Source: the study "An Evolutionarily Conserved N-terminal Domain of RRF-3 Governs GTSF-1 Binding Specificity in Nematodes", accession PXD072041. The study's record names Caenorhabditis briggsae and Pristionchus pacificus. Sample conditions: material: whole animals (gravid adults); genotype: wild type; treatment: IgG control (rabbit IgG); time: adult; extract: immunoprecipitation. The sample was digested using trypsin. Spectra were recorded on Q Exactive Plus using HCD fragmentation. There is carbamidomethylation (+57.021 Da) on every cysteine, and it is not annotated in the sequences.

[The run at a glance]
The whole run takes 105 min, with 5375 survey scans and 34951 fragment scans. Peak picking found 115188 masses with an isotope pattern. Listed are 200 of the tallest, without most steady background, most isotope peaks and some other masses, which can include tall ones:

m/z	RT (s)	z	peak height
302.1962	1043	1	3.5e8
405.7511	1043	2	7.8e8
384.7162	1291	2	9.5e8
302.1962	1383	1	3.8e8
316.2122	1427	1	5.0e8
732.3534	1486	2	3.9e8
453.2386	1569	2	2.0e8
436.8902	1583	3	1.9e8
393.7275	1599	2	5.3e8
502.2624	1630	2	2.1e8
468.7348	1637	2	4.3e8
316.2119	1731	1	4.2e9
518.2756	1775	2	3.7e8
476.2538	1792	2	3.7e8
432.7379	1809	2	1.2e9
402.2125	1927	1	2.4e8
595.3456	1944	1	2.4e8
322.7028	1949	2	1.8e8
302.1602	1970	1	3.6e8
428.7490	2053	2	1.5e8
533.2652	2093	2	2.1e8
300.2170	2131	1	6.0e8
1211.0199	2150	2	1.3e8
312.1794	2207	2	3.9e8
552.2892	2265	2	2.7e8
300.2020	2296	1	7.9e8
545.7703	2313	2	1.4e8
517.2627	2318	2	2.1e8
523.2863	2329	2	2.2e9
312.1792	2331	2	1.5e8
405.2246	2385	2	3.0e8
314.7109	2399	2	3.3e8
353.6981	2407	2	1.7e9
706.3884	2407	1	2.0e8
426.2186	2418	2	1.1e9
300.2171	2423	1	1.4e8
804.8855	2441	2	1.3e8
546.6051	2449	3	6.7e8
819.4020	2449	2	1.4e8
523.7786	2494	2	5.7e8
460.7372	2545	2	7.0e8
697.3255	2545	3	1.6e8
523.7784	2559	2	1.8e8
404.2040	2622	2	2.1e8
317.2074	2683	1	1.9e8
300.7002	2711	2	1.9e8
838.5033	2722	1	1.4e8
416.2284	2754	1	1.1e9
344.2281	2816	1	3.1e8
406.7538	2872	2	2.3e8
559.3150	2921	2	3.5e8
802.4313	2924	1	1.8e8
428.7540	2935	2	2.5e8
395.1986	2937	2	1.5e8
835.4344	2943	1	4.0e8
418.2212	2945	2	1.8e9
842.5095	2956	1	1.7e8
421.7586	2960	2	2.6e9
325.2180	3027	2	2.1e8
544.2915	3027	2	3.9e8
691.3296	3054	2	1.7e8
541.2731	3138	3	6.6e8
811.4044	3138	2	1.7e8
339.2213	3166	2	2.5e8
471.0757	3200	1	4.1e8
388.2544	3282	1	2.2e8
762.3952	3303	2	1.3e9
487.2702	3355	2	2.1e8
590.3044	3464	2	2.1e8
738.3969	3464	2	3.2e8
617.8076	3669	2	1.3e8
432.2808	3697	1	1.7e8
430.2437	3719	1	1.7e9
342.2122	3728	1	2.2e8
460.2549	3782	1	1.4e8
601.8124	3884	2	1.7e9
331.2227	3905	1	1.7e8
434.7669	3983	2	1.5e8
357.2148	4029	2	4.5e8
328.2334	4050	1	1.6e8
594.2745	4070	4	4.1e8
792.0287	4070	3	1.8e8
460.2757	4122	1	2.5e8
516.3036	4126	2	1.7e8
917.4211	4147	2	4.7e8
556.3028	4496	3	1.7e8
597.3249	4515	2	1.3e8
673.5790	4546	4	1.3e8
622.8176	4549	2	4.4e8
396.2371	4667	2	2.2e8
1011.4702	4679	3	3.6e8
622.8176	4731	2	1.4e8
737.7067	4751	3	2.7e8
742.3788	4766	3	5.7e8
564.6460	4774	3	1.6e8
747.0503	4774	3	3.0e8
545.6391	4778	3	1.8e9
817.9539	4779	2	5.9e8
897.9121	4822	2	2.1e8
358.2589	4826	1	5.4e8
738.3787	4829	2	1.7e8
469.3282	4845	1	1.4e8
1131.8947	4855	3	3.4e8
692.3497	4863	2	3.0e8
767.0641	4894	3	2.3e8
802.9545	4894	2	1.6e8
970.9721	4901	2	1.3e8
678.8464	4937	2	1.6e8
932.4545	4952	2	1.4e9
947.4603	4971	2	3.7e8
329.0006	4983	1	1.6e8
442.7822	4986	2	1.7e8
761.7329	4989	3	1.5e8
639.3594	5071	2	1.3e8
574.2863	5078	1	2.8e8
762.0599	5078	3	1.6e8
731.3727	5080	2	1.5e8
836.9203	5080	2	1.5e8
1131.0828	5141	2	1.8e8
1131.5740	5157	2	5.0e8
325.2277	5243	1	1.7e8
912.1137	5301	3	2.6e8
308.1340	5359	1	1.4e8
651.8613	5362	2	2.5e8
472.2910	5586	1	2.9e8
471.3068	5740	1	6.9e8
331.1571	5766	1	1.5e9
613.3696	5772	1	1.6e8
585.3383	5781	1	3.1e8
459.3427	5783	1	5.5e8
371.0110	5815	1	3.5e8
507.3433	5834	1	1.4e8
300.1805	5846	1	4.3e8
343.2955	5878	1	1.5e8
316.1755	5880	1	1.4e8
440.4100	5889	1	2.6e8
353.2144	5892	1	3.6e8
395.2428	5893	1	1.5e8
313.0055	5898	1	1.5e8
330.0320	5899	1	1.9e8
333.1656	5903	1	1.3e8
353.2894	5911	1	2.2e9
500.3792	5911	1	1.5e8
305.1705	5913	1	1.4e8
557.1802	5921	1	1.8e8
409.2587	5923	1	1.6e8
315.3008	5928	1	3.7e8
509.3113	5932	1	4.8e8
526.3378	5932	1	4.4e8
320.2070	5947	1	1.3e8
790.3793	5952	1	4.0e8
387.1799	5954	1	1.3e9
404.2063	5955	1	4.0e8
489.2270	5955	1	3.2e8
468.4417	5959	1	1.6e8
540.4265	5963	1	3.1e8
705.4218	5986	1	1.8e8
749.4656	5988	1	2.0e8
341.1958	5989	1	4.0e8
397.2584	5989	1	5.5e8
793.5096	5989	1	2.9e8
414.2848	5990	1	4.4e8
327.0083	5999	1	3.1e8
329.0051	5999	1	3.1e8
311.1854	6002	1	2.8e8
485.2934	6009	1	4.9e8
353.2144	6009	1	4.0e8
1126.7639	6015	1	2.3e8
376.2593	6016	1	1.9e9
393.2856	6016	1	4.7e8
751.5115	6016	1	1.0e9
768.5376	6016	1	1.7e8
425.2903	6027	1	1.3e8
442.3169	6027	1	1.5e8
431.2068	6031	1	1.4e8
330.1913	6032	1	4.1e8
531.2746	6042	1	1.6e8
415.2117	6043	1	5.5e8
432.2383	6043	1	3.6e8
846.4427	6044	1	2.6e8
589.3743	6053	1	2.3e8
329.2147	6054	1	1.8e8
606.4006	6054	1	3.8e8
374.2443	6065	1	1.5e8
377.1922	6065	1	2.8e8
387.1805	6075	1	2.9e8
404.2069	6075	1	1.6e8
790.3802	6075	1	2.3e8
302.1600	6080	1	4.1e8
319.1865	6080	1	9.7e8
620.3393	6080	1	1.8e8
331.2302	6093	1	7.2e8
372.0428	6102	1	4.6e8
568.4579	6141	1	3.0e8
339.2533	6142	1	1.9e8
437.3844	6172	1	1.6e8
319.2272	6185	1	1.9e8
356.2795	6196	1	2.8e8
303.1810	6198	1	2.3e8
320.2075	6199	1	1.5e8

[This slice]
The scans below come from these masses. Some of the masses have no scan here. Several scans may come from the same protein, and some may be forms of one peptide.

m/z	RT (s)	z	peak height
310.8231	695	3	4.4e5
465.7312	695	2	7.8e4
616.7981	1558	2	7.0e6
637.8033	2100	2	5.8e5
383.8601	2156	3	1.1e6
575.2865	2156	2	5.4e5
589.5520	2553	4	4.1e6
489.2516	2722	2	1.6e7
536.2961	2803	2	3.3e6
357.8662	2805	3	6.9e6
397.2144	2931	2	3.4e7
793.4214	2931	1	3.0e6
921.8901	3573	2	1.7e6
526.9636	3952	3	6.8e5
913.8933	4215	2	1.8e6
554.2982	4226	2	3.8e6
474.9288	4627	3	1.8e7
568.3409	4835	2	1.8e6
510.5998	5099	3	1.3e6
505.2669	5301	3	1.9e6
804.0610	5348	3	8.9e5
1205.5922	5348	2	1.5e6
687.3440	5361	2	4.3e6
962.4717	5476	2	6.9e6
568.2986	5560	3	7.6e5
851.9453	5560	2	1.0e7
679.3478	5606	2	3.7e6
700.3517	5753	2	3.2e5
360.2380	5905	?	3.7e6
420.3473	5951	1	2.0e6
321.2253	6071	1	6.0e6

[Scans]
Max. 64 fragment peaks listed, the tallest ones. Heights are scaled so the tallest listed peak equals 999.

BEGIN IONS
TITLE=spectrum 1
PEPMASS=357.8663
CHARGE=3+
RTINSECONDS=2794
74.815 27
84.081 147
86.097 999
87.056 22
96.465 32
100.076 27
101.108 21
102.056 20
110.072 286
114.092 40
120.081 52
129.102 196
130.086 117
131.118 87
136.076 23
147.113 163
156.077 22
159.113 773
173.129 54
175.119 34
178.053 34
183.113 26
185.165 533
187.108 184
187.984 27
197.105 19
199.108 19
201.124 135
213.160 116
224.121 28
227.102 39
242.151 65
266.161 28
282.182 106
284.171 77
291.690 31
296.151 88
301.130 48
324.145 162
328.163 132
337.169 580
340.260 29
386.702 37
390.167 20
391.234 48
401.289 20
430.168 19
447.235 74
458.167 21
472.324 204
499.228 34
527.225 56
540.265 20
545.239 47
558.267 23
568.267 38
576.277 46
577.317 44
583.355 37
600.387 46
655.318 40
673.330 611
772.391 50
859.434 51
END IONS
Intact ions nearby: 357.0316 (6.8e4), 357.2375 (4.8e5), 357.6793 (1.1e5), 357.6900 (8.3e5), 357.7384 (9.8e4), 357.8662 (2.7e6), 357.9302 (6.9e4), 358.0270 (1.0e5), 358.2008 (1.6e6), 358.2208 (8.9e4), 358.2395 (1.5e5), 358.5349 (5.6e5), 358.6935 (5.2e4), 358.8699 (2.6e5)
Interpreted peaks:
Imm-L/I	86.097
int SV-CO	159.113
y5	673.330
y5 2+	337.169
a2	185.165
Imm-H	110.072
y1-H2O	129.102
int SV	187.108
y1	147.113
Imm-K-NH3	84.081
int LS	201.124
y5-H2O 2+	328.163
y1-NH3	130.086
b2	213.160
b3-H2O	282.182
y2	284.171
y3	447.235
int PEYH	527.225
int LS-CO	173.129
y7	859.434
y6	772.391
int YH	301.130
y4	576.277
y5-H2O	655.318
int PE	227.102
y6 2+	386.702
y3 2+	224.121
y2-H2O	266.161
int LS-H2O	183.113
y4-H2O	558.267
Imm-Y	136.076
Imm-K	101.108
int PEY	390.167
Imm-E	102.056
int EYH	430.168
int PE-CO	199.108
Possible identities:
1. VLSVPEYHK [99%]
Source protein: Col-46 (WBGene00112425, A0A2A6CC04, Pristionchus pacificus)

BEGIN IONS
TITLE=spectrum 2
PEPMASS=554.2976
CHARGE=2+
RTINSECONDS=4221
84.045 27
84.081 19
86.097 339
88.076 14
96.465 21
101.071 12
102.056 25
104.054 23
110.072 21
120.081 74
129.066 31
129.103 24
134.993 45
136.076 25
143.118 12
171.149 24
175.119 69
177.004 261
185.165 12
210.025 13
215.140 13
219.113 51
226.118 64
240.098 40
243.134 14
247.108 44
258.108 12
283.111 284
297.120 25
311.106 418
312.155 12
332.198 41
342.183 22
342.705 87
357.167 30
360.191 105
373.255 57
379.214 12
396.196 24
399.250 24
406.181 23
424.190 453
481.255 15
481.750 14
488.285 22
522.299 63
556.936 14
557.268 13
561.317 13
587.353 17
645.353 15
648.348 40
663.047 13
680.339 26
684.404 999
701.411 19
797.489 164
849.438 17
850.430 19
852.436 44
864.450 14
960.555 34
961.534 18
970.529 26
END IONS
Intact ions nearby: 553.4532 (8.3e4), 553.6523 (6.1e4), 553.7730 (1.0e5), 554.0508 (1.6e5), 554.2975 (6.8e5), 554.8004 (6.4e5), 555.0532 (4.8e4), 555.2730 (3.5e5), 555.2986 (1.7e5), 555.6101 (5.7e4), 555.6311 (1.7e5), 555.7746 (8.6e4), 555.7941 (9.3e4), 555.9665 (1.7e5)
Interpreted peaks:
y6	684.404
b3	424.190
b2	311.106
Imm-L/I	86.097
a2	283.111
y7	797.489
b3-CH4SO	360.191
y6 2+	342.705
y1	175.119
p-CH4SO 2+	522.299
y3	373.255
b2-CH4SO	247.108
y8	960.555
Imm-Y	136.076
y7 2+	399.250
a3	396.196
b3-H2O	406.181
Imm-M	104.054
y4	488.285
y5	587.353
int PVD	312.155
Possible identities:
1. M[Oxidation]YIPVDVVR [99%]
Source protein: Col-46 (WBGene00112425, A0A2A6CC04, Pristionchus pacificus)

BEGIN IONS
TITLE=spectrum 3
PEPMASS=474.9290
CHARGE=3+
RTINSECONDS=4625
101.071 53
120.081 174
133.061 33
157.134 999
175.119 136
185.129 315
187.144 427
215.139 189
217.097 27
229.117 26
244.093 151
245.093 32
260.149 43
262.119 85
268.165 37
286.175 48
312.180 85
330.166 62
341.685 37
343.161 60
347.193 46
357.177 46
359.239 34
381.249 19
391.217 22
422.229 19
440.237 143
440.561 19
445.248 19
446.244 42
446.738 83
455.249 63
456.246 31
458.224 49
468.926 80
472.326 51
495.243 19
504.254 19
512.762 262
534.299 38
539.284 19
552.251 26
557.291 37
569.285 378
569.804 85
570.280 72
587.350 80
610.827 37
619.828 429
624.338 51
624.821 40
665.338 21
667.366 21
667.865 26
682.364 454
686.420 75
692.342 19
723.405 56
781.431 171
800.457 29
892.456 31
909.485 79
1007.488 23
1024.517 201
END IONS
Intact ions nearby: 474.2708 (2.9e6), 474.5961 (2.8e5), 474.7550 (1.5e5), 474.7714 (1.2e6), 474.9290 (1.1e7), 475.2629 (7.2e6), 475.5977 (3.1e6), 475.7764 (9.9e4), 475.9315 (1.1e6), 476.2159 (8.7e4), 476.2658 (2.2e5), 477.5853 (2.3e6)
Interpreted peaks:
a2	157.134
y5	682.364
y10 2+	619.828
int LT-CO	187.144
y4	569.285
b2	185.129
y8 2+	512.762
y8	1024.517
int LT	215.139
y6	781.431
int DQ	244.093
y3	440.237
y1	175.119
y2	312.180
y7-NH3 2+	446.738
p-H2O 3+	468.926
y7	909.485
y7 2+	455.249
int TLD	330.166
int DQV	343.161
b7-H2O	723.405
Imm-Q	101.071
b6-H2O	624.338
int TLDQ	458.224
b3	286.175
int LDQ	357.177
y7-H2O 2+	446.244
y10-H2O 2+	610.827
b3-H2O	268.165
y5 2+	341.685
int LDQV	456.246
y7-NH3	892.456
y11-H2O 2+ 13C	667.865
y4-NH3	552.251
int LD	229.117
y8-NH3	1007.488
y6 2+	391.217
y5-NH3	665.338
y11-H2O 2+	667.366
y3-H2O	422.229
b4-H2O	381.249
y8-NH3 2+	504.254
Possible identities:
1. ALTLDQVLEQHR [99%]
Source protein: Col-46 (WBGene00112425, A0A2A6CC04, Pristionchus pacificus)

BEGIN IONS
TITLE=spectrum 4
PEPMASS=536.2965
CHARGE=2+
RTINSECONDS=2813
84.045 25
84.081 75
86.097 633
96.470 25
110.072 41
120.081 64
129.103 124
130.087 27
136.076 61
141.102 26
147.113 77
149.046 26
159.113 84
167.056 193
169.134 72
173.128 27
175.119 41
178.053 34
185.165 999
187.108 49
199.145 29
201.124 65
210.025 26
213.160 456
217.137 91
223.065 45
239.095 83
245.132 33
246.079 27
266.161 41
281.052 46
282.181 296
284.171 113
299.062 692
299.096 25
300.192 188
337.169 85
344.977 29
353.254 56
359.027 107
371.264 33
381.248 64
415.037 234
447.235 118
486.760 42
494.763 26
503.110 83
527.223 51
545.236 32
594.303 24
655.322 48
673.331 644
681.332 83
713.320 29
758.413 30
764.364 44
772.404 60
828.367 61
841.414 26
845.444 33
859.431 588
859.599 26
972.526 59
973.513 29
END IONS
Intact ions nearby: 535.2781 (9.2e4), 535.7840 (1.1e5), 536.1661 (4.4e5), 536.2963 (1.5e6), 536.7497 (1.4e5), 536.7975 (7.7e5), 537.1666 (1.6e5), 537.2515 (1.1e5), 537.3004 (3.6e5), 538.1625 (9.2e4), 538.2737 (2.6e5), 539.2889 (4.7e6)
The same neutral mass as scan 1, in a different charge state and at about the same time. Shared peaks include that scan's b2, y1, y2, y3, y5, y5 2+, y6 and y7.
Interpreted peaks:
a2	185.165
y5	673.331
Imm-L/I	86.097
y7	859.431
b2	213.160
b3-H2O	282.181
b3	300.192
y1-H2O	129.103
y3	447.235
y2	284.171
y5 2+	337.169
int SV-CO	159.113
y1	147.113
Imm-K-NH3	84.081
int LS	201.124
b4-H2O	381.248
Imm-Y	136.076
y6	772.404
int PEYH	527.223
int SV	187.108
y5-H2O	655.322
y8 2+	486.760
Imm-H	110.072
y2-H2O	266.161
y1-NH3	130.087
int LS-CO	173.128
y7-H2O	841.414
Imm-E-H2O	84.045
Possible identities:
1. VLSVPEYHK [99%]
Source protein: Col-46 (WBGene00112425, A0A2A6CC04, Pristionchus pacificus)

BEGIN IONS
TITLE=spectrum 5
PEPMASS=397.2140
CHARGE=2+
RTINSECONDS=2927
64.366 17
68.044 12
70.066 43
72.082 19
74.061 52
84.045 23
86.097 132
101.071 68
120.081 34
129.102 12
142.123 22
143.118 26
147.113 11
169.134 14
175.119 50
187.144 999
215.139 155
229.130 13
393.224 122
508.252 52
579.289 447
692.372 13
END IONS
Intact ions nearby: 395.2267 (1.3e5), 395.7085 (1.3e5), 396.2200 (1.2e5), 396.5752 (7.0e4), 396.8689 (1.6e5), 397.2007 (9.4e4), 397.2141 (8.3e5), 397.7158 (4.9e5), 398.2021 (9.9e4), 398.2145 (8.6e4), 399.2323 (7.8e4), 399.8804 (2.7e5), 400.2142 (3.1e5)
Interpreted peaks:
a2	187.144
y5	579.289
b2	215.139
Imm-L/I	86.097
y3	393.224
y4	508.252
a1	74.061
y1	175.119
Imm-F	120.081
y2-NH3	229.130
y6	692.372
Possible identities:
1. TIADFAR [99%]
Source protein: Col-46 (WBGene00112425, A0A2A6CC04, Pristionchus pacificus)

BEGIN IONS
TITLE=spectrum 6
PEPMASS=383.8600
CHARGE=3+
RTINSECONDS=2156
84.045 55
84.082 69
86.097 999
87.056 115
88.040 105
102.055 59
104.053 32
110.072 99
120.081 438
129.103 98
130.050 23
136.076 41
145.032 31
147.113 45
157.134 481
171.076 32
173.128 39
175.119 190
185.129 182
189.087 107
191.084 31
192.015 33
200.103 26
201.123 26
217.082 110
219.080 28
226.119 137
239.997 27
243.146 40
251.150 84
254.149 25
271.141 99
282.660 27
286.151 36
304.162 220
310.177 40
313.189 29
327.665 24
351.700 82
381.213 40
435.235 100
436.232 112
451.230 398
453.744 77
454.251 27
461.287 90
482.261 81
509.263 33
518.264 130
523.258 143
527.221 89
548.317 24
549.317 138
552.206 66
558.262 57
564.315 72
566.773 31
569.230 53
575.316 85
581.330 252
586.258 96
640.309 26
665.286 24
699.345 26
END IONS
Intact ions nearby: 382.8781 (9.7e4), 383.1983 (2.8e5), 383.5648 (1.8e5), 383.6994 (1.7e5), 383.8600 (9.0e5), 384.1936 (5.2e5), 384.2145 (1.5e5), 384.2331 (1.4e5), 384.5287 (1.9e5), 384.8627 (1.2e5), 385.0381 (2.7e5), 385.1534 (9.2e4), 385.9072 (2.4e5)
Interpreted peaks:
Imm-L/I	86.097
Imm-F	120.081
y3	451.230
y2	304.162
y1	175.119
y3 2+	226.119
y8 2+	518.264
a1	87.056
b5	586.258
y7 2+	453.744
y4	564.315
Imm-E	102.055
a5	558.262
Imm-E-H2O	84.045
b5-NH3	569.230
y2-H2O	286.151
y8-H2O 2+	509.263
y4 2+	282.660
b6	699.345
Possible identities:
1. NERGELFER [99%]
Source protein: Col-46 (WBGene00112425, A0A2A6CC04, Pristionchus pacificus)

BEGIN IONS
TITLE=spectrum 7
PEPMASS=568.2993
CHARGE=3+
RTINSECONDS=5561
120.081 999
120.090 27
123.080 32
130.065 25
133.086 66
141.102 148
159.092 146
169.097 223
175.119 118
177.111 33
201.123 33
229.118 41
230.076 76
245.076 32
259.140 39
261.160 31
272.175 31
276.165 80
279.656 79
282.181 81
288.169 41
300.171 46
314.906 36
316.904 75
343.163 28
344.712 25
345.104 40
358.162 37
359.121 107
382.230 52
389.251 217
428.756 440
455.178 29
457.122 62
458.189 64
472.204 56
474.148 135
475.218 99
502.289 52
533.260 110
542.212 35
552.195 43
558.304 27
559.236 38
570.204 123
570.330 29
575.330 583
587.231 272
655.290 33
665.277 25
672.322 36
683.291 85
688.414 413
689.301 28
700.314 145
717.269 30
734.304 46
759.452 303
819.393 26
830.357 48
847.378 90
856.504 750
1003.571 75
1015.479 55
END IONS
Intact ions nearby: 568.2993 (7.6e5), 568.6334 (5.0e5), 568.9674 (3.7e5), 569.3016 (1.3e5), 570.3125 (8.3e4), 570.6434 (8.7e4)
Interpreted peaks:
Imm-F	120.081
y7	856.504
y4	575.330
y7 2+	428.756
y5	688.414
y6	759.452
b5	587.231
int PA	169.097
y3	389.251
int PA-CO	141.102
Imm-W	159.092
b6	700.314
int DNDE	474.148
b5-NH3	570.204
y1	175.119
int NDE	359.121
b7	847.378
b6-NH3	683.291
int PAL	282.181
y2	276.165
y4-NH3 2+	279.656
int DN	230.076
y8	1003.571
b4	458.189
int NDEI	472.204
b9	1015.479
y8 2+	502.289
b7-NH3	830.357
int LW	300.171
y4 2+	288.169
b2	229.118
int DND	345.104
y2-NH3	259.140
a5	559.236
int DEI	358.162
a6	672.322
a2	201.123
int DE	245.076
int LW-CO	272.175
int IF	261.160
b3	343.163
y4-NH3	558.304
a7	819.393
y5 2+	344.712
Possible identities:
1. IDNDEIFPALWITR [99%]
Source protein: Col-46 (WBGene00112425, A0A2A6CC04, Pristionchus pacificus)

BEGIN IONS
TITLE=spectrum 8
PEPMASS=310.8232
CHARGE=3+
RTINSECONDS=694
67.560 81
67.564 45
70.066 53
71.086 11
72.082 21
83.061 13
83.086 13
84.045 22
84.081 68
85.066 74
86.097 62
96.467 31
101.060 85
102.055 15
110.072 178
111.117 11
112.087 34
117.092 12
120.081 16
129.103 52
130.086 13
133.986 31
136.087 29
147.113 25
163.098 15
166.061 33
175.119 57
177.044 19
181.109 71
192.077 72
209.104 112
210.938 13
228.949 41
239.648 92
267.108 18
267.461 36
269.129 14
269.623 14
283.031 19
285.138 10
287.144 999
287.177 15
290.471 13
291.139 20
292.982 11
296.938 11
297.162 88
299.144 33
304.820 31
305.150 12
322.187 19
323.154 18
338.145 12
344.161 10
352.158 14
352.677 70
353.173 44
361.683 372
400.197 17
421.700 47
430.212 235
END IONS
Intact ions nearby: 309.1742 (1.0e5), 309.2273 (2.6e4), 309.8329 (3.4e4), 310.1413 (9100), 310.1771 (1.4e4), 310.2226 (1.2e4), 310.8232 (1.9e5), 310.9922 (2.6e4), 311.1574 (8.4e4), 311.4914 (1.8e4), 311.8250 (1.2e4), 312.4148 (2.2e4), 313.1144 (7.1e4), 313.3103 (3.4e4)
Interpreted peaks:
y6 3+	287.144
y5 2+	361.683
y6 2+	430.212
Imm-H	110.072
b2	209.104
y3 2+	239.648
y4 2+	297.162
a2	181.109
y5-H2O 2+	352.677
y1	175.119
y6-NH3 2+	421.700
y5-NH3 2+	353.173
Imm-R-NH3	112.087
p-H2O 3+	304.820
Imm-E-H2O	84.045
y2	322.187
Imm-F	120.081
Imm-E	102.055
p-NH3 3+	305.150
b3	338.145
Possible identities:
1. AHEDRFR [99%]
Source protein: Col-46 (WBGene00112425, A0A2A6CC04, Pristionchus pacificus)

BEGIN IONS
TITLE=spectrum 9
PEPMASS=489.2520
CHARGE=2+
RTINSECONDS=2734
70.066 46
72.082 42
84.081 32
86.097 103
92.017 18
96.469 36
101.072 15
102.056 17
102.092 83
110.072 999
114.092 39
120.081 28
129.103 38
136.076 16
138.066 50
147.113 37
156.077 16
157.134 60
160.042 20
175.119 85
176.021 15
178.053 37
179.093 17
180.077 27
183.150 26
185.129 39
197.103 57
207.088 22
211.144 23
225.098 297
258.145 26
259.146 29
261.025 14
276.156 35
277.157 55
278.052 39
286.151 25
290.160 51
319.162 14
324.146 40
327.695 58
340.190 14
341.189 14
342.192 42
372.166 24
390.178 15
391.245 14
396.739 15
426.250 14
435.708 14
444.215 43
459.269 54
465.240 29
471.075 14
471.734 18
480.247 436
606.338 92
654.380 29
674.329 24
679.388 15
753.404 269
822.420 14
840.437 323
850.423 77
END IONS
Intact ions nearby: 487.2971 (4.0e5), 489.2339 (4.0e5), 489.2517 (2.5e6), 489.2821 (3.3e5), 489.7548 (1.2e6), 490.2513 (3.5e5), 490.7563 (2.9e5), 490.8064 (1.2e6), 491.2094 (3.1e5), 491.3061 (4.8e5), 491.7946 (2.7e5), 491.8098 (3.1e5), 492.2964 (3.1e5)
Interpreted peaks:
Imm-H	110.072
p-H2O 2+	480.247
y7	840.437
b2	225.098
y6	753.404
y5	606.338
y1	175.119
a2	197.103
y4	459.269
Imm-V	72.082
Imm-F	120.081
y2-NH3	286.151
b3	372.166
b2-H2O	207.088
Imm-Q	101.072
y7-H2O	822.420
Possible identities:
1. HSFFGVQR [99%]
Source protein: Col-46 (WBGene00112425, A0A2A6CC04, Pristionchus pacificus)

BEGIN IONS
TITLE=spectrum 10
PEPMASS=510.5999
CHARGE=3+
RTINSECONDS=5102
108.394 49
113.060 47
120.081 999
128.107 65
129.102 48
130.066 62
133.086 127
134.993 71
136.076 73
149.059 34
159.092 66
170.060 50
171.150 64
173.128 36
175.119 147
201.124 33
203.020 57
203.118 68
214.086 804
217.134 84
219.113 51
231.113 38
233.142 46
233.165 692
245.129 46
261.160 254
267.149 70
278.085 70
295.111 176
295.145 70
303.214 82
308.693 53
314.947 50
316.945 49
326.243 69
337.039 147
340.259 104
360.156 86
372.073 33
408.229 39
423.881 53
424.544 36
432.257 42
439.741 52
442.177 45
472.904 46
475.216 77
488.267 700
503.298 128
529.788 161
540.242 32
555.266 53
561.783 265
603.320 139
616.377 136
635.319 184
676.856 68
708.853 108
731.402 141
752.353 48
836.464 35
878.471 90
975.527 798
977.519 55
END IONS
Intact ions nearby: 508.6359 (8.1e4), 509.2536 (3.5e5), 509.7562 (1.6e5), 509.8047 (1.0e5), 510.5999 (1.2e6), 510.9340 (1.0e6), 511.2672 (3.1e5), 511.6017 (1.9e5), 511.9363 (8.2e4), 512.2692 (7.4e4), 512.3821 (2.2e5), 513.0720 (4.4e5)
Interpreted peaks:
Imm-F	120.081
y8	975.527
y8 2+	488.267
a2	233.165
y9 2+	561.783
b2	261.160
y10 2+	635.319
int FM[Oxidation]	295.111
y9-CH4SO 2+	529.788
y1	175.119
y6	731.402
y10-CH4SO 2+	603.320
y5	616.377
y4	503.298
y11 2+	708.853
y7	878.471
int PFD	360.156
int PF-CO	217.134
y2	303.214
int FF-CO	267.149
int FF	295.145
y11-CH4SO 2+	676.856
y10 3+	423.881
b4	555.266
y5 2+	308.693
y7 2+	439.741
int PF	245.129
y11 3+	472.904
int FFM[Oxidation]	442.177
y3	432.257
b3	408.229
Possible identities:
1. LFFM[Oxidation]PFDLAEKR [99%]
Source protein: Col-46 (WBGene00112425, A0A2A6CC04, Pristionchus pacificus)

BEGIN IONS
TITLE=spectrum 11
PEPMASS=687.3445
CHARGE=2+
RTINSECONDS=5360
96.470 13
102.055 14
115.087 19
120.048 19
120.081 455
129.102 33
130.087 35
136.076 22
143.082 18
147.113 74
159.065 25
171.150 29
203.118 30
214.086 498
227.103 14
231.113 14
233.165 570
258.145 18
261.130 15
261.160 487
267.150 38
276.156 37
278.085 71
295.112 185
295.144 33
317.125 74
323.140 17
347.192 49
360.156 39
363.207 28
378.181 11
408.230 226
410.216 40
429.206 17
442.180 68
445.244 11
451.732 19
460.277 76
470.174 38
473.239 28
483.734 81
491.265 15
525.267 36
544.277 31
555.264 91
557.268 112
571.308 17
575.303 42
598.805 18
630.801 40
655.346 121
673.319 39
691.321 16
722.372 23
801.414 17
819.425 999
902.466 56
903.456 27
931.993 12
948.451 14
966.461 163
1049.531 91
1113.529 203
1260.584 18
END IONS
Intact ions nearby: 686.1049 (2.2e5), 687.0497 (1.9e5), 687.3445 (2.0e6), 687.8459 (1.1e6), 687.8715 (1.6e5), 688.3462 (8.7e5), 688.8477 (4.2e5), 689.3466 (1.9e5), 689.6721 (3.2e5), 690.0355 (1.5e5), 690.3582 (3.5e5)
Compared with scan 10, this peptide measures about 156.10 Da lighter. Recurring here: that scan's b2, b3 and b4. Moved by the same mass: that scan's y2 to 147.113 (y1 here), y3 to 276.156 (y2 here), y4 to 347.192 (y3 here), y5 to 460.277 (y4 here), y6 to 575.303 (y5 here).
Interpreted peaks:
y7	819.425
a2	233.165
b2	261.160
Imm-F	120.081
b3	408.230
y9	1113.529
int FM[Oxidation]	295.112
y8	966.461
p-CH4SO 2+	655.346
y9 2+	557.268
y9-CH4SO	1049.531
b4	555.264
y8 2+	483.734
y4	460.277
y1	147.113
int FFM[Oxidation]	442.180
y8-CH4SO	902.466
y3	347.192
y5	575.303
y7 2+	410.216
y10 2+	630.801
int PFDLAE	673.319
int PFD	360.156
int FF-CO	267.150
y2	276.156
y9-CH4SO 2+	525.267
y1-NH3	130.087
int FF	295.144
y1-H2O	129.102
int PFDLA	544.277
int PFDL	473.239
y6	722.372
y8-CH4SO 2+	451.732
y2-H2O	258.145
y10-CH4SO 2+	598.805
y7-H2O	801.414
b4-CH4SO	491.265
Imm-E	102.055
y8-H2O	948.451
Possible identities:
1. LFFM[Oxidation]PFDLAEK [99%]
Source protein: Col-46 (WBGene00112425, A0A2A6CC04, Pristionchus pacificus)

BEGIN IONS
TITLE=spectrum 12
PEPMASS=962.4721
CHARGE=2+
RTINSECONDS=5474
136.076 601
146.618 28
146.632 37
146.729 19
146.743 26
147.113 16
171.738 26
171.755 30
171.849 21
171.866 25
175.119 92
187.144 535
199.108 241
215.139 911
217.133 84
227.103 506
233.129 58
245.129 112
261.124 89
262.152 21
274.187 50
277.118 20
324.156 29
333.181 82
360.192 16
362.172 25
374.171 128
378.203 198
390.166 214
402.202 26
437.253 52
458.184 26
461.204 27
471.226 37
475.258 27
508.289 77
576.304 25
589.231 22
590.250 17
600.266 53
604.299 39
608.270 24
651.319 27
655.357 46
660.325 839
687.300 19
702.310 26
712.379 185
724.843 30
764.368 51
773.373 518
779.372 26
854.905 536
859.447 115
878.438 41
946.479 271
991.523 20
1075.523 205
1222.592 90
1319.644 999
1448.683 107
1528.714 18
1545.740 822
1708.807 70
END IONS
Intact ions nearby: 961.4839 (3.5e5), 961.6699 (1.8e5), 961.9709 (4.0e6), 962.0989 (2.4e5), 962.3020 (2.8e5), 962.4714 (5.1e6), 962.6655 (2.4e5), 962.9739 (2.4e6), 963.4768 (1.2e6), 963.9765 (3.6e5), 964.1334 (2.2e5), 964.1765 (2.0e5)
Interpreted peaks:
y11	1319.644
b2	215.139
y11 2+	660.325
y13	1545.740
Imm-Y	136.076
y14 2+	854.905
a2	187.144
y13 2+	773.373
int PE	227.103
y8	946.479
int PE-CO	199.108
int YPE	390.166
y9	1075.523
b3	378.203
y6	712.379
int EPF	374.171
y7	859.447
int PF	245.129
y12	1448.683
y1	175.119
y10	1222.592
int YP	261.124
int PF-CO	217.133
y4	508.289
y14	1708.807
int YP-CO	233.129
int PEPFE	600.266
y3	437.253
y13-H2O 2+	764.368
y2	274.187
y5	655.357
b5	604.299
int PEPF	471.226
y12 2+	724.843
int PEP	324.156
int PFES	461.204
y11-H2O 2+	651.319
b4	475.258
a5	576.304
int PFESF	608.270
int FE	277.118
int PEPFES	687.300
y13-NH3	1528.714
b3-H2O	360.192
Possible identities:
1. TLYPEPFESFGFAYVR selected as M+1 [99%]
Source protein: Col-46 (WBGene00112425, A0A2A6CC04, Pristionchus pacificus)

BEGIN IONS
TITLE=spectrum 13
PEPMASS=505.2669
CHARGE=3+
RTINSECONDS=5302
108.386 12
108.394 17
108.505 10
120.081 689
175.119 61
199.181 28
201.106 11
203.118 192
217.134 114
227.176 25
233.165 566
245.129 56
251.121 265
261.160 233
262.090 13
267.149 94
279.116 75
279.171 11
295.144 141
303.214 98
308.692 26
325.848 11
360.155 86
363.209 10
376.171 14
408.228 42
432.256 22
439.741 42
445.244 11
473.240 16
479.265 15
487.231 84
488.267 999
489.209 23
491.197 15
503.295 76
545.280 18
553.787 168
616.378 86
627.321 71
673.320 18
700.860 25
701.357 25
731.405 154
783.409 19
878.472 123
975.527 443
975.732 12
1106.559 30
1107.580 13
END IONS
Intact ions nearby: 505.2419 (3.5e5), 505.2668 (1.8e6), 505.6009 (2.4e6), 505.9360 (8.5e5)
Compared with scan 10, the neutral mass is about 16.00 Da lighter. Recurring here: scan 10's y4, y5, y5 2+, y6, y7, y7 2+, y8 and y8 2+. Moved by the same mass, divided by the ion's charge: that scan's y9 2+ to 553.787, y10 2+ to 627.321, y11 2+ to 700.860.
Interpreted peaks:
y8 2+	488.267
Imm-F	120.081
a2	233.165
y8	975.527
int FM-CO	251.121
b2	261.160
y9 2+	553.787
y6	731.405
int FF	295.144
y7	878.472
int PF-CO	217.134
y2	303.214
int FF-CO	267.149
y5	616.378
int PFD	360.155
y4	503.295
int FM	279.116
y10 2+	627.321
y1	175.119
int PF	245.129
y7 2+	439.741
b3	408.228
y9	1106.559
y5 2+	308.692
y11 2+ 13C	701.357
y11 2+	700.860
y3	432.256
int PFDLAE	673.320
int PFDL	473.240
int MPFD	491.197
y8-H2O 2+	479.265
int FMP	376.171
Possible identities:
1. LFFMPFDLAEKR [99%]
Source protein: Col-46 (WBGene00112425, A0A2A6CC04, Pristionchus pacificus)

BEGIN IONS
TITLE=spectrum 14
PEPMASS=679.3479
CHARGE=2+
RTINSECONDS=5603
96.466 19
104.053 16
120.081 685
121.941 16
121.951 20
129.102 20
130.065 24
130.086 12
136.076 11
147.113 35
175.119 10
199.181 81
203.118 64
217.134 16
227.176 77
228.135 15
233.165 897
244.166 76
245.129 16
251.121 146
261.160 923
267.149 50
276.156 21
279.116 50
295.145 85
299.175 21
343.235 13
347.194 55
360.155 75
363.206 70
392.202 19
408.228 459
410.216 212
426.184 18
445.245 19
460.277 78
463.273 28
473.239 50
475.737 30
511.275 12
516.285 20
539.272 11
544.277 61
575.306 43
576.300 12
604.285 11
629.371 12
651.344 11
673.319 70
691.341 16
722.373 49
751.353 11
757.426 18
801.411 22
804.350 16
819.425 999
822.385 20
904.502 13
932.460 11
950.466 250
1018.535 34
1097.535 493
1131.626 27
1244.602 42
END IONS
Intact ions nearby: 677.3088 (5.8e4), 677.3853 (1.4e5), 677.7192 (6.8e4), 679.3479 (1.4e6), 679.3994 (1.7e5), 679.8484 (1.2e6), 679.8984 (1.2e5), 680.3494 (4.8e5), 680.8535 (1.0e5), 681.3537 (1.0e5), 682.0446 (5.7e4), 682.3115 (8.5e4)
Compared with scan 11, the neutral mass is about 15.99 Da lighter. Recurring here: that scan's y1, y2, y3, y4, y5, y6, y7 and y7 2+. Moved by the same mass, divided by the ion's charge: that scan's b4 to 539.272, y8 to 950.466, y8 2+ to 475.737, y9 to 1097.535.
Interpreted peaks:
y7	819.425
b2	261.160
a2	233.165
Imm-F	120.081
y9	1097.535
b3	408.228
y8	950.466
y7 2+	410.216
int FM-CO	251.121
int FF	295.145
y4	460.277
int PFD	360.155
int PFDLAE	673.319
int PFDLA	544.277
y3	347.194
int FF-CO	267.149
int FM	279.116
int PFDL	473.239
y6	722.373
y5	575.306
y10	1244.602
y1	147.113
y8 2+	475.737
y7-H2O	801.411
y2	276.156
y1-H2O	129.102
int FFM	426.184
int PF	245.129
Imm-M	104.053
int PF-CO	217.134
a4	511.275
y1-NH3	130.086
y8-H2O	932.460
b4	539.272
Possible identities:
1. LFFMPFDLAEK [99%]
Source protein: Col-46 (WBGene00112425, A0A2A6CC04, Pristionchus pacificus)
Likely also present: LLLNFWEVVPK (2+), giving b2 227.176, y2 244.166, y3 343.235, y6 757.426, y8 1018.535, y9 1131.626

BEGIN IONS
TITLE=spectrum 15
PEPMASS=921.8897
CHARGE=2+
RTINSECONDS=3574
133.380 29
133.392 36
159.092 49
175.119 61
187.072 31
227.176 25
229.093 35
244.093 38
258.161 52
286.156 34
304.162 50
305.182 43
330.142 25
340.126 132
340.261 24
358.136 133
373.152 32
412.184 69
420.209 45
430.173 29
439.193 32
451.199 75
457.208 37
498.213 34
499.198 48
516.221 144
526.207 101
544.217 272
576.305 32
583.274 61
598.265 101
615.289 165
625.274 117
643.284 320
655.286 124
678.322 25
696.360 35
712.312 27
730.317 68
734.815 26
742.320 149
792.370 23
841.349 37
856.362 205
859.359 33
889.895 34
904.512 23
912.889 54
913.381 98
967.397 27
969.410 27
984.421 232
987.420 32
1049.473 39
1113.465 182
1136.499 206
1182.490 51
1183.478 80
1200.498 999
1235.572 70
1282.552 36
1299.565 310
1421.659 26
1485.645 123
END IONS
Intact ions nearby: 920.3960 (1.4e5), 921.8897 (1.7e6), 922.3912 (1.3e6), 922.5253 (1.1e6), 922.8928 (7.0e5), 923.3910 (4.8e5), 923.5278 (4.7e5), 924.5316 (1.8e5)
Interpreted peaks:
y10	1200.498
b7	643.284
y11	1299.565
b6	544.217
y8	984.421
y10-CH4SO	1136.499
y7	856.362
y9	1113.465
a7	615.289
y6	742.320
a6	516.221
b5	358.136
b5-H2O	340.126
y5	655.286
y12	1485.645
b7-H2O	625.274
b6-H2O	526.207
y4	598.265
p-NH3 2+	913.381
y10-NH3	1183.478
y3	451.199
y11-CH4SO	1235.572
b8	730.317
y1	175.119
p-H2O 2+	912.889
int WV-CO	258.161
y10-H2O	1182.490
y2	304.162
Imm-W	159.092
y9-CH4SO	1049.473
int GGE	244.093
b9-H2O	841.349
b4	229.093
int WV	286.156
p-CH4SO 2+	889.895
b9	859.359
b10	987.420
int GEW	373.152
int GE	187.072
int GGEW	430.173
y8-NH3	967.397
b8-H2O	712.312
b10-H2O	969.410
y12-NH3 2+	734.815
y6-CH4SO	678.322
a5	330.142
y7-CH4SO	792.370
Possible identities:
1. GGGGEWVSEQNSGFM[Oxidation]ER [99%]
Source protein: Col-46 (WBGene00112425, A0A2A6CC04, Pristionchus pacificus)

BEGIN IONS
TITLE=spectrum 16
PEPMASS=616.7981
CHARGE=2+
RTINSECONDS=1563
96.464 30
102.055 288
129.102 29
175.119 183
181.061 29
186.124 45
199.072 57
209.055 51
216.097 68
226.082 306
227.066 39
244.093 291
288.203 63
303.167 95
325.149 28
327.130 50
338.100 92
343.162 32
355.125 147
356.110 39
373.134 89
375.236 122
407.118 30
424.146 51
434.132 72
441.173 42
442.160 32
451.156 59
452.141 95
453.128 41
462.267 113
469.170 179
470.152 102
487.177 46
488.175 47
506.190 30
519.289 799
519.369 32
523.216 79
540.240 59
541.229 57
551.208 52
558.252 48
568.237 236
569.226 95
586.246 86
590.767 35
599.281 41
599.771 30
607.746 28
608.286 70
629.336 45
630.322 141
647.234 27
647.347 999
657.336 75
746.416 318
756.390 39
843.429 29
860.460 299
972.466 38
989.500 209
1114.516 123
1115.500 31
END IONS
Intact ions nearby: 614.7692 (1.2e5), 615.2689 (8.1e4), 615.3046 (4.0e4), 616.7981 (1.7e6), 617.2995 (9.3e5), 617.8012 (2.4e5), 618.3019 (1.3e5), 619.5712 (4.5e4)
Interpreted peaks:
y6	647.347
y5	519.289
y7	746.416
b2-H2O	226.082
y8	860.460
b2	244.093
a1	102.055
b5-H2O	568.237
y9	989.500
y1	175.119
b4-H2O	469.170
b3-H2O	355.125
y6-NH3	630.322
y3	375.236
y4	462.267
b4-NH3	470.152
b5-NH3	569.226
b3	373.134
b5	586.246
p-NH3 2+	608.286
a2	216.097
y2	288.203
a5	558.252
b4	487.177
y6-H2O	629.336
b2-NH3	227.066
b3-NH3	356.110
y9-NH3	972.466
int ENV	343.162
y8-NH3	843.429
int ENV-H2O	325.149
Possible identities:
1. ENENVQGSSIR [99%]
Source protein: Col-46 (WBGene00112425, A0A2A6CC04, Pristionchus pacificus)

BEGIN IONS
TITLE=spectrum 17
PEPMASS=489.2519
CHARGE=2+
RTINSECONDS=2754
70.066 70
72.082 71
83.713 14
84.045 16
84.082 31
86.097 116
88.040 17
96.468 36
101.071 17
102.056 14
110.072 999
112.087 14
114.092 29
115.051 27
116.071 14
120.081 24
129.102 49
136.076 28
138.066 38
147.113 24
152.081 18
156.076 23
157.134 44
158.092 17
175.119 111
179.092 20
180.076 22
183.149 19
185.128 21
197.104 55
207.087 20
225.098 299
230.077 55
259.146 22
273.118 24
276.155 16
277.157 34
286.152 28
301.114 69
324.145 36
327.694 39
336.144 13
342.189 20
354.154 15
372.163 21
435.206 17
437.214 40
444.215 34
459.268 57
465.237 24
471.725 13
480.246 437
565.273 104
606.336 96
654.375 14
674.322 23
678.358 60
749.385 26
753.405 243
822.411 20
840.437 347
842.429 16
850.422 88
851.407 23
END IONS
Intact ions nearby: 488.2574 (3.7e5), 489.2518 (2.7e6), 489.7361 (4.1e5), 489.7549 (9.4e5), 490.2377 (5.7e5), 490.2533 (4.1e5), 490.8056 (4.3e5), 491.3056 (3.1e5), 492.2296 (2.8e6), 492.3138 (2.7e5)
Same precursor as scan 9 and at about the same time. Recurring here: that scan's b2, b3, y1, y4, y5, y6 and y7.
Interpreted peaks:
Imm-H	110.072
p-H2O 2+	480.246
y7	840.437
b2	225.098
y6	753.405
y1	175.119
y5	606.336
Imm-V	72.082
y4	459.268
a2	197.104
y2-NH3	286.152
Imm-F	120.081
b3	372.163
b2-H2O	207.087
Imm-Q	101.071
y1-NH3	158.092
Imm-Q-NH3	84.045
b3-H2O	354.154
Imm-R-NH3	112.087
Possible identities:
1. HSFFGVQR [99%]
Source protein: Col-46 (WBGene00112425, A0A2A6CC04, Pristionchus pacificus)

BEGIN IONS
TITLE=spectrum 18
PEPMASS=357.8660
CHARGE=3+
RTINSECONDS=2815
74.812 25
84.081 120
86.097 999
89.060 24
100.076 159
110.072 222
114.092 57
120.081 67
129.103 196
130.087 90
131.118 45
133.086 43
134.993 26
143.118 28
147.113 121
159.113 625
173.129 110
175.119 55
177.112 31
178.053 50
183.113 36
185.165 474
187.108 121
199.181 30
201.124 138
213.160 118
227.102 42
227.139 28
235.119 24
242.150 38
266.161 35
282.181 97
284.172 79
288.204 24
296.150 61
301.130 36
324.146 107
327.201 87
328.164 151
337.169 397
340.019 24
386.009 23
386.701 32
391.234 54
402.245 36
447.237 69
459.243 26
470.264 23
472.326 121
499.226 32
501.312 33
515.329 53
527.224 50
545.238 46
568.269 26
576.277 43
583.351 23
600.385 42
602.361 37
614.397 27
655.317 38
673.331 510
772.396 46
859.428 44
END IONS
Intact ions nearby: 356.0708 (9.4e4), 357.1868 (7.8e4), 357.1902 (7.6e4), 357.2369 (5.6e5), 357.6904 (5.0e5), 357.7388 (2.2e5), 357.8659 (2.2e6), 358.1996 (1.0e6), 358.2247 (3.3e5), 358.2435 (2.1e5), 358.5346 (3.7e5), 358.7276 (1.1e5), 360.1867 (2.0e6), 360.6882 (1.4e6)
Same precursor as scan 1 and at about the same time. Shared peaks include scan 1's y2, y3, y4, y5, y5 2+, y6, y6 2+ and y7.
Interpreted peaks:
Imm-L/I	86.097
int SV-CO	159.113
y5	673.331
a2	185.165
y5 2+	337.169
Imm-H	110.072
y1-H2O	129.103
y5-H2O 2+	328.164
int LS	201.124
int SV	187.108
y1	147.113
Imm-K-NH3	84.081
b2	213.160
int LS-CO	173.129
b3-H2O	282.181
y1-NH3	130.087
y2	284.172
y3	447.237
int PEYH	527.224
y6	772.396
y7	859.428
y4	576.277
int PE	227.102
y5-H2O	655.317
int LS-H2O	183.113
int YH	301.130
y2-H2O	266.161
y6 2+	386.701
Possible identities:
1. VLSVPEYHK [99%]
Source protein: Col-46 (WBGene00112425, A0A2A6CC04, Pristionchus pacificus)

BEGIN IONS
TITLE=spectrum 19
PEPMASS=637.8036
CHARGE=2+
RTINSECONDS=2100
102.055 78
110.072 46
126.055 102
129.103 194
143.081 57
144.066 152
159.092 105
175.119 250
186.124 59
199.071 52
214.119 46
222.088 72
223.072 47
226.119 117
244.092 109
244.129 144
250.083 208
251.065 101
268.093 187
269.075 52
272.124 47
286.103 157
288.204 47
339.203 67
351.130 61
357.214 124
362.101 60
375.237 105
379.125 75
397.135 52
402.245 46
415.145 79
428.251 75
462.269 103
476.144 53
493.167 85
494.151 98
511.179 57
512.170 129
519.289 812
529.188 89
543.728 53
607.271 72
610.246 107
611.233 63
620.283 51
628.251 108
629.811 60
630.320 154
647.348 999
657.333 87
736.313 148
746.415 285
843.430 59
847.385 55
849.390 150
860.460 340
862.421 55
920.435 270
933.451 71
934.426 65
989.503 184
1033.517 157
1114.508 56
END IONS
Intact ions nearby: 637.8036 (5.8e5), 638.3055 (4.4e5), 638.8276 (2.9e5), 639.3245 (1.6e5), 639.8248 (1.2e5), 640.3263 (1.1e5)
Against scan 16, the neutral mass is about 42.01 Da heavier. The peaks in common include that scan's y2, y3, y4, y5, y6, y7, y8 and y9. Shifted by that mass: that scan's b2 to 286.103, b3 to 415.145, b4 to 529.188, b5 to 628.251.
Interpreted peaks:
y6	647.348
y5	519.289
y8	860.460
y7	746.415
y1	175.119
b2-H2O	268.093
y9	989.503
b2	286.103
y6-NH3	630.320
a1	144.066
int NE	244.092
b5	628.251
b5-H2O	610.246
y3	375.237
y4	462.269
b4	529.188
b3	415.145
Imm-E	102.055
b5-NH3	611.233
y8-NH3	843.430
int NV-CO	186.124
b4-H2O	511.179
b3-H2O	397.135
b2-NH3	269.075
y2	288.204
int NV	214.119
Possible identities:
1. [Acetyl]-ENENVQGSSIR [80%]
Source protein: Col-46 (WBGene00112425, A0A2A6CC04, Pristionchus pacificus), if the peptide is right

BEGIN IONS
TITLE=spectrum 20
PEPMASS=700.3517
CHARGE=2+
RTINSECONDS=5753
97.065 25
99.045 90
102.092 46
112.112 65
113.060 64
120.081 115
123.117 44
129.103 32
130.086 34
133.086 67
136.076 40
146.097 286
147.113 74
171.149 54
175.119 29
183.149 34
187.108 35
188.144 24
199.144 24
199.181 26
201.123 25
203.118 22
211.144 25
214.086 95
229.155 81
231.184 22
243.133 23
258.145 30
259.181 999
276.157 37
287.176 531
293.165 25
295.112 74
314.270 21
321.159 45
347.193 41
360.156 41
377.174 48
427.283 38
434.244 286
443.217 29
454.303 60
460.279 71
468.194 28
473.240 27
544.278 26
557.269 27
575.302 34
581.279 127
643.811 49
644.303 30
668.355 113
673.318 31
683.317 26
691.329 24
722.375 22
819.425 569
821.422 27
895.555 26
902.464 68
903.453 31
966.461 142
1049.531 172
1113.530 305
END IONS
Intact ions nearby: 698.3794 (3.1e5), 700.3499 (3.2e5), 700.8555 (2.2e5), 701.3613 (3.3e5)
Relative to scan 11, this peptide measures about 26.01 Da heavier. The peaks in common include that scan's y3, y4, y5, y6, y7, y8, y9 and y9 2+. Moved by the same mass: scan 11's b2 to 287.176, b3 to 434.244, b4 to 581.279.
Interpreted peaks:
a2	259.181
y7	819.425
b2	287.176
y9	1113.530
b3	434.244
y9-CH4SO	1049.531
y8	966.461
b4	581.279
Imm-F	120.081
p-CH4SO 2+	668.355
y1	147.113
int FM[Oxidation]	295.112
y4	460.279
y8-CH4SO	902.464
a1	112.112
int PFD	360.156
y3	347.193
y2	276.157
y1-NH3	130.086
y5	575.302
y1-H2O	129.103
int PFDLAE	673.318
y2-H2O	258.145
y9 2+	557.269
int PFDL	473.240
int PFDLA	544.278
y6	722.375
Possible identities:
1. [Delta:H(2)C(2)]-LFFM[Oxidation]PFDLAEK [75%]
Source protein: Col-46 (WBGene00112425, A0A2A6CC04, Pristionchus pacificus), if the peptide is right

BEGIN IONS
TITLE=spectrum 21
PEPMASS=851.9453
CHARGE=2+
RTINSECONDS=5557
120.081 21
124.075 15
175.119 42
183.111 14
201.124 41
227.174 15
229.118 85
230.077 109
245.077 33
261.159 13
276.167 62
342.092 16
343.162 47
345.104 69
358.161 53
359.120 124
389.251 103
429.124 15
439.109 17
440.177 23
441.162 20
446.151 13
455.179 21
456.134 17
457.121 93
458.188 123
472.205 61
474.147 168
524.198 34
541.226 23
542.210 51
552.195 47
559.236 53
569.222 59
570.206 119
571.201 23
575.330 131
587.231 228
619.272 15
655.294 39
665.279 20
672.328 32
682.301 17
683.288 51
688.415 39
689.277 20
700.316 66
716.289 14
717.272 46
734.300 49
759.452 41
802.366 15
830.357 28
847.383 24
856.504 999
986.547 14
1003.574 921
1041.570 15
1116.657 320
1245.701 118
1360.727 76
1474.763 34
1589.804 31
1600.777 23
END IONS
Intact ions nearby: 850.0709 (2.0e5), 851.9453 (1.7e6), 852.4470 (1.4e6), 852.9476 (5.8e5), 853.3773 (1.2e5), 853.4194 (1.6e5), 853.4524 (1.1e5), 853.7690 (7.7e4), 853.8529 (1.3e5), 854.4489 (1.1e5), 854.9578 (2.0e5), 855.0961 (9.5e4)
The same neutral mass as scan 7, at another charge and at about the same time. The peaks in common include scan 7's y1, y2, y3, y4, y5, y6, y7 and y8.
Interpreted peaks:
y7	856.504
y8	1003.574
y9	1116.657
b5	587.231
int DNDE	474.147
y4	575.330
int NDE	359.120
b4	458.188
b5-NH3	570.206
y10	1245.701
int DN	230.077
y3	389.251
b2	229.118
y11	1360.727
int DND	345.104
b6	700.316
y2	276.167
int NDEI	472.205
b5-H2O	569.222
int DEI	358.161
a5	559.236
b6-NH3	683.288
b3	343.162
y1	175.119
a2	201.124
y6	759.452
y5	688.415
y12	1474.763
int DE	245.077
y13	1589.804
b7-NH3	830.357
b7	847.383
b4-H2O	440.177
Imm-F	120.081
b4-NH3	441.162
b6-H2O	682.301
y8-NH3	986.547
int IF	261.159
Possible identities:
1. IDNDEIFPALWITR [99%]
Source protein: Col-46 (WBGene00112425, A0A2A6CC04, Pristionchus pacificus)

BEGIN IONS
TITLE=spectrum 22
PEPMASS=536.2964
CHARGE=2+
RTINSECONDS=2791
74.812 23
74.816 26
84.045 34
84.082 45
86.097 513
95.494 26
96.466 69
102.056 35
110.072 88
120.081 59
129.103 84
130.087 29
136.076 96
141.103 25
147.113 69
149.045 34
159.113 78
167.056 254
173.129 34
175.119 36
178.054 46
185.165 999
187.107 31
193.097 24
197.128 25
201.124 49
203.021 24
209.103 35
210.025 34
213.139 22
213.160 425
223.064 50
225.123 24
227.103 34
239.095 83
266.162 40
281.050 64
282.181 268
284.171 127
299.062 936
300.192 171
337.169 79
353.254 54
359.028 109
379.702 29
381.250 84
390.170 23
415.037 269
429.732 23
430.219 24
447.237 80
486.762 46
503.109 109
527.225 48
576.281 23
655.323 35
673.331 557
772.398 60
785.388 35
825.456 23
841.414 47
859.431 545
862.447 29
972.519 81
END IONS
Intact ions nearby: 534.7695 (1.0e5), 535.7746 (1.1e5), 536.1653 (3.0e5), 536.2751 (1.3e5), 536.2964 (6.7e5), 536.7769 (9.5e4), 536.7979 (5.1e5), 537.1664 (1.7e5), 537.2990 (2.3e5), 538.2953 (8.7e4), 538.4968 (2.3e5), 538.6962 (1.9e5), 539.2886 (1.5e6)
Same precursor as scan 4 and at about the same time. The peaks in common include that scan's y1, y2, y3, y5, y5 2+, y6, y7 and y8 2+.
Interpreted peaks:
a2	185.165
y5	673.331
y7	859.431
Imm-L/I	86.097
b2	213.160
b3-H2O	282.181
b3	300.192
y2	284.171
Imm-Y	136.076
Imm-H	110.072
b4-H2O	381.250
y1-H2O	129.103
y8	972.519
y3	447.237
y5 2+	337.169
int SV-CO	159.113
y1	147.113
y6	772.398
int LS	201.124
int PEYH	527.225
y7-H2O	841.414
y8 2+	486.762
Imm-K-NH3	84.082
y2-H2O	266.162
Imm-E	102.056
y5-H2O	655.323
int LS-CO	173.129
int PE	227.103
Imm-E-H2O	84.045
int SV	187.107
y1-NH3	130.087
int VP	197.128
y7 2+	430.219
y4	576.281
Possible identities:
1. VLSVPEYHK [99%]
Source protein: Col-46 (WBGene00112425, A0A2A6CC04, Pristionchus pacificus)

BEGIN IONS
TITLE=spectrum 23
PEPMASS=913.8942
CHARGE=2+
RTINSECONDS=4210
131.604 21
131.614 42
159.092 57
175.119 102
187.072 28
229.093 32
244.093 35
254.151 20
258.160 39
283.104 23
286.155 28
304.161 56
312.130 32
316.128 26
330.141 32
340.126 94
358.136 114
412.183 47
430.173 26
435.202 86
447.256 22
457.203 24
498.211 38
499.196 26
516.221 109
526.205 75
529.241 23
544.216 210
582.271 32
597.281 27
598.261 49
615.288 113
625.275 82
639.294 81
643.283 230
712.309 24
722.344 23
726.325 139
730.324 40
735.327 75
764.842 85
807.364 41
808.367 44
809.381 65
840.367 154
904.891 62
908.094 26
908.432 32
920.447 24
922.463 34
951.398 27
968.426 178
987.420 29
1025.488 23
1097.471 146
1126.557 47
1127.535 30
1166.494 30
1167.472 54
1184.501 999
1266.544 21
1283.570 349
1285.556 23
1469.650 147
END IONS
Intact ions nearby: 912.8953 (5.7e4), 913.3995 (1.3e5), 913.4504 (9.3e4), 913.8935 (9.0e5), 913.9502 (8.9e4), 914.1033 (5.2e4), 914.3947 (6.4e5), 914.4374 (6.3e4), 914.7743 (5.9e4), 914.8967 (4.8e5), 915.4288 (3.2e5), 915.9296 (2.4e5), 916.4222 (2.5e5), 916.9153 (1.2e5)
Relative to scan 15, this peptide measures about 15.99 Da lighter. The peaks in common include scan 15's b4, b5, b6, b7, b10, y1 and y2. Shifted by that mass: that scan's y3 to 435.202, y4 to 582.271, y5 to 639.294, y6 to 726.325, y7 to 840.367.
Interpreted peaks:
y10	1184.501
y11	1283.570
b7	643.283
b6	544.216
y8	968.426
y7	840.367
y12	1469.650
y9	1097.471
y6	726.325
b5	358.136
a7	615.288
a6	516.221
y1	175.119
b5-H2O	340.126
y3	435.202
b7-H2O	625.275
y5	639.294
y12 2+	735.327
b6-H2O	526.205
p-H2O 2+	904.891
Imm-W	159.092
y2	304.161
y10-NH3	1167.472
int GGE	244.093
y4	582.271
a5	330.141
b4	229.093
y10-H2O	1166.494
b10	987.420
int GE	187.072
y2-H2O	286.155
y8-NH3	951.398
int EW	316.128
int GGEW	430.173
b8-H2O	712.309
y11-NH3	1266.544
Possible identities:
1. GGGGEWVSEQNSGFMER [99%]
Source protein: Col-46 (WBGene00112425, A0A2A6CC04, Pristionchus pacificus)

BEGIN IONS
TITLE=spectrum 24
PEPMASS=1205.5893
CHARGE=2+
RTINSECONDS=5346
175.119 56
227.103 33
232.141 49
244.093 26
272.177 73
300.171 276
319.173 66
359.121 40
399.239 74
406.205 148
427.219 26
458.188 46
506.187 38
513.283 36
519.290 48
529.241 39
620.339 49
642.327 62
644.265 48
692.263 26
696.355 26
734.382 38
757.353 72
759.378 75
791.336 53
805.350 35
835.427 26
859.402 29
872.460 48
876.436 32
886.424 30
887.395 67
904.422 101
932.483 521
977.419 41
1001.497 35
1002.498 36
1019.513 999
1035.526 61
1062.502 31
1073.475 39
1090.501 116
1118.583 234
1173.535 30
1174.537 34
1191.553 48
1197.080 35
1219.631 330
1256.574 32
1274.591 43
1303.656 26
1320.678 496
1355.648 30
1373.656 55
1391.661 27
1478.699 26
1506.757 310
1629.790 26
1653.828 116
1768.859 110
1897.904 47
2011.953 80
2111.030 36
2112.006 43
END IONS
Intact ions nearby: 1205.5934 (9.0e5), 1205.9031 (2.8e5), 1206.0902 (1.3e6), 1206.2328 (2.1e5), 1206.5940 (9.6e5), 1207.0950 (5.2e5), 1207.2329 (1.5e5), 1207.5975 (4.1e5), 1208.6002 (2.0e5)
Interpreted peaks:
y10	1019.513
y9	932.483
y13	1320.678
y12	1219.631
y14	1506.757
b2	300.171
y11	1118.583
y4	406.205
b8	1090.501
y15	1653.828
y16	1768.859
b7	904.422
y18	2011.953
b3	399.239
a2	272.177
b6	757.353
b7-NH3	887.395
y3	319.173
b5	642.327
y1	175.119
b11-H2O	1373.656
y2	232.141
y6	620.339
b9	1191.553
y5	519.290
y17	1897.904
int VNED	458.188
b10-H2O	1274.591
int NED	359.121
b8-NH3	1073.475
int WVNE	529.241
y7	734.382
int NEDF	506.187
b4	513.283
y10-H2O 13C	1002.498
y10-H2O	1001.497
p-NH3 2+	1197.080
b9-H2O 13C	1174.537
a8	1062.502
b9-H2O	1173.535
b11	1391.661
int NE	244.093
b12	1478.699
y8	835.427
y13-NH3	1303.656
Possible identities:
1. IWVNEDFWTTVSPTNTLSSGR [99%]
Source protein: Col-46 (WBGene00112425, A0A2A6CC04, Pristionchus pacificus)

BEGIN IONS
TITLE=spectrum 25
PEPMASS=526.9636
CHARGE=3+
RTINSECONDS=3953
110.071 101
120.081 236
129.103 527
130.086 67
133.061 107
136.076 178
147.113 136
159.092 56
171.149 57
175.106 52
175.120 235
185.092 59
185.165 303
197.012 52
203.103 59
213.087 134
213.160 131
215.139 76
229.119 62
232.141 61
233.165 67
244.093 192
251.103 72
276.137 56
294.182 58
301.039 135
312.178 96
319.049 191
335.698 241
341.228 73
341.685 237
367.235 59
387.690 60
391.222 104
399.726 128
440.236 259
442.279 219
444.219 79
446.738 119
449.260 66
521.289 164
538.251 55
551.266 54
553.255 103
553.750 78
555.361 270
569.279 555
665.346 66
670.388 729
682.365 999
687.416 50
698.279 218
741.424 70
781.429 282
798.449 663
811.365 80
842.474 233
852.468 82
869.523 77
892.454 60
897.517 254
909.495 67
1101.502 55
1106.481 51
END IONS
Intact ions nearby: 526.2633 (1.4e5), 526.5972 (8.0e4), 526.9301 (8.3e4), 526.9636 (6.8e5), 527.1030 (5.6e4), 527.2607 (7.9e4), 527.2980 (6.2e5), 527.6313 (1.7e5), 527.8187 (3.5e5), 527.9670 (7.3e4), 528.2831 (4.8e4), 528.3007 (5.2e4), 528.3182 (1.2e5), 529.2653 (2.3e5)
Relative to scan 3, the neutral mass is about 156.10 Da heavier. The peaks in common include scan 3's y2, y3, y4, y5, y5 2+, y6, y6 2+ and y7. Moved by the same mass: that scan's b2 to 341.228 (b3 here), b3 to 442.279 (b4 here).
Interpreted peaks:
y5	682.365
b6	670.388
b7	798.449
y4	569.279
int VL-CO	185.165
y6	781.429
b5	555.361
y3	440.236
b8	897.517
b6 2+	335.698
y5 2+	341.685
y1	175.120
b4	442.279
int DQ	244.093
p-NH3 3+	521.289
int VL	213.160
b7 2+	399.726
y7-NH3 2+	446.738
y6 2+	391.222
Imm-H	110.071
y2	312.178
a8	869.523
int LT	215.139
b3	341.228
y7	909.495
y5-NH3	665.346
b8 2+	449.260
int LD	229.119
y7-NH3	892.454
y4-H2O 2+	276.137
y4-H2O	551.266
Possible identities:
1. RALTLDQVLEQHR [99%]
Source protein: Col-46 (WBGene00112425, A0A2A6CC04, Pristionchus pacificus)

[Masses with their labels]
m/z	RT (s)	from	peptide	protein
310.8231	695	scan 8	AHEDRFR	Col-46 (A0A2A6CC04)
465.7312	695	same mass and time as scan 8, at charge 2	AHEDRFR	Col-46 (A0A2A6CC04)
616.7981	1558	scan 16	ENENVQGSSIR	Col-46 (A0A2A6CC04)
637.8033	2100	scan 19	[Acetyl]-ENENVQGSSIR (uncertain)	Col-46 (A0A2A6CC04), if the peptide is right
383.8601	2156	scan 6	NERGELFER	Col-46 (A0A2A6CC04)
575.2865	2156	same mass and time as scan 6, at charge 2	NERGELFER	Col-46 (A0A2A6CC04)
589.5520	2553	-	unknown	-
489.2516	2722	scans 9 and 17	HSFFGVQR	Col-46 (A0A2A6CC04)
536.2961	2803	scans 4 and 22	VLSVPEYHK	Col-46 (A0A2A6CC04)
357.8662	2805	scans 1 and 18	VLSVPEYHK	Col-46 (A0A2A6CC04)
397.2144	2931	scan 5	TIADFAR	Col-46 (A0A2A6CC04)
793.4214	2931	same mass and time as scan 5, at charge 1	TIADFAR	Col-46 (A0A2A6CC04)
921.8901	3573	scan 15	GGGGEWVSEQNSGFM[Oxidation]ER	Col-46 (A0A2A6CC04)
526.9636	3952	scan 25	RALTLDQVLEQHR	Col-46 (A0A2A6CC04)
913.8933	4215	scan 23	GGGGEWVSEQNSGFMER	Col-46 (A0A2A6CC04)
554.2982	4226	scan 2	M[Oxidation]YIPVDVVR	Col-46 (A0A2A6CC04)
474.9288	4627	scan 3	ALTLDQVLEQHR	Col-46 (A0A2A6CC04)
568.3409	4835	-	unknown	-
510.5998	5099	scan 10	LFFM[Oxidation]PFDLAEKR	Col-46 (A0A2A6CC04)
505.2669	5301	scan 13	LFFMPFDLAEKR	Col-46 (A0A2A6CC04)
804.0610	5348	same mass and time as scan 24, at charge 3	IWVNEDFWTTVSPTNTLSSGR	Col-46 (A0A2A6CC04)
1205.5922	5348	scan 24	IWVNEDFWTTVSPTNTLSSGR	Col-46 (A0A2A6CC04)
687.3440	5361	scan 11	LFFM[Oxidation]PFDLAEK	Col-46 (A0A2A6CC04)
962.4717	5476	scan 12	TLYPEPFESFGFAYVR selected as M+1	Col-46 (A0A2A6CC04)
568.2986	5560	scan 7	IDNDEIFPALWITR	Col-46 (A0A2A6CC04)
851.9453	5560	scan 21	IDNDEIFPALWITR	Col-46 (A0A2A6CC04)
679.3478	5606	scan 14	LFFMPFDLAEK	Col-46 (A0A2A6CC04)
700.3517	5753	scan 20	[Delta:H(2)C(2)]-LFFM[Oxidation]PFDLAEK (uncertain)	Col-46 (A0A2A6CC04), if the peptide is right
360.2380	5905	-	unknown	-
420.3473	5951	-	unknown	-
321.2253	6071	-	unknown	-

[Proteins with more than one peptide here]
- Scans 1, 2, 3, 4, 5, 6, 7, 8, 9, 10, 11, 12, 13, 14, 15, 16, 17, 18, 21, 22, 23, 24 and 25: 15 peptides of Col-46 (WBGene00112425, A0A2A6CC04, Pristionchus pacificus). These scans cover residues 295-352, 377-385, 430-437, 441-457, 469-475, 490-518 and 525-548 of its 567 residues. Scans 19 and 20 may belong here too.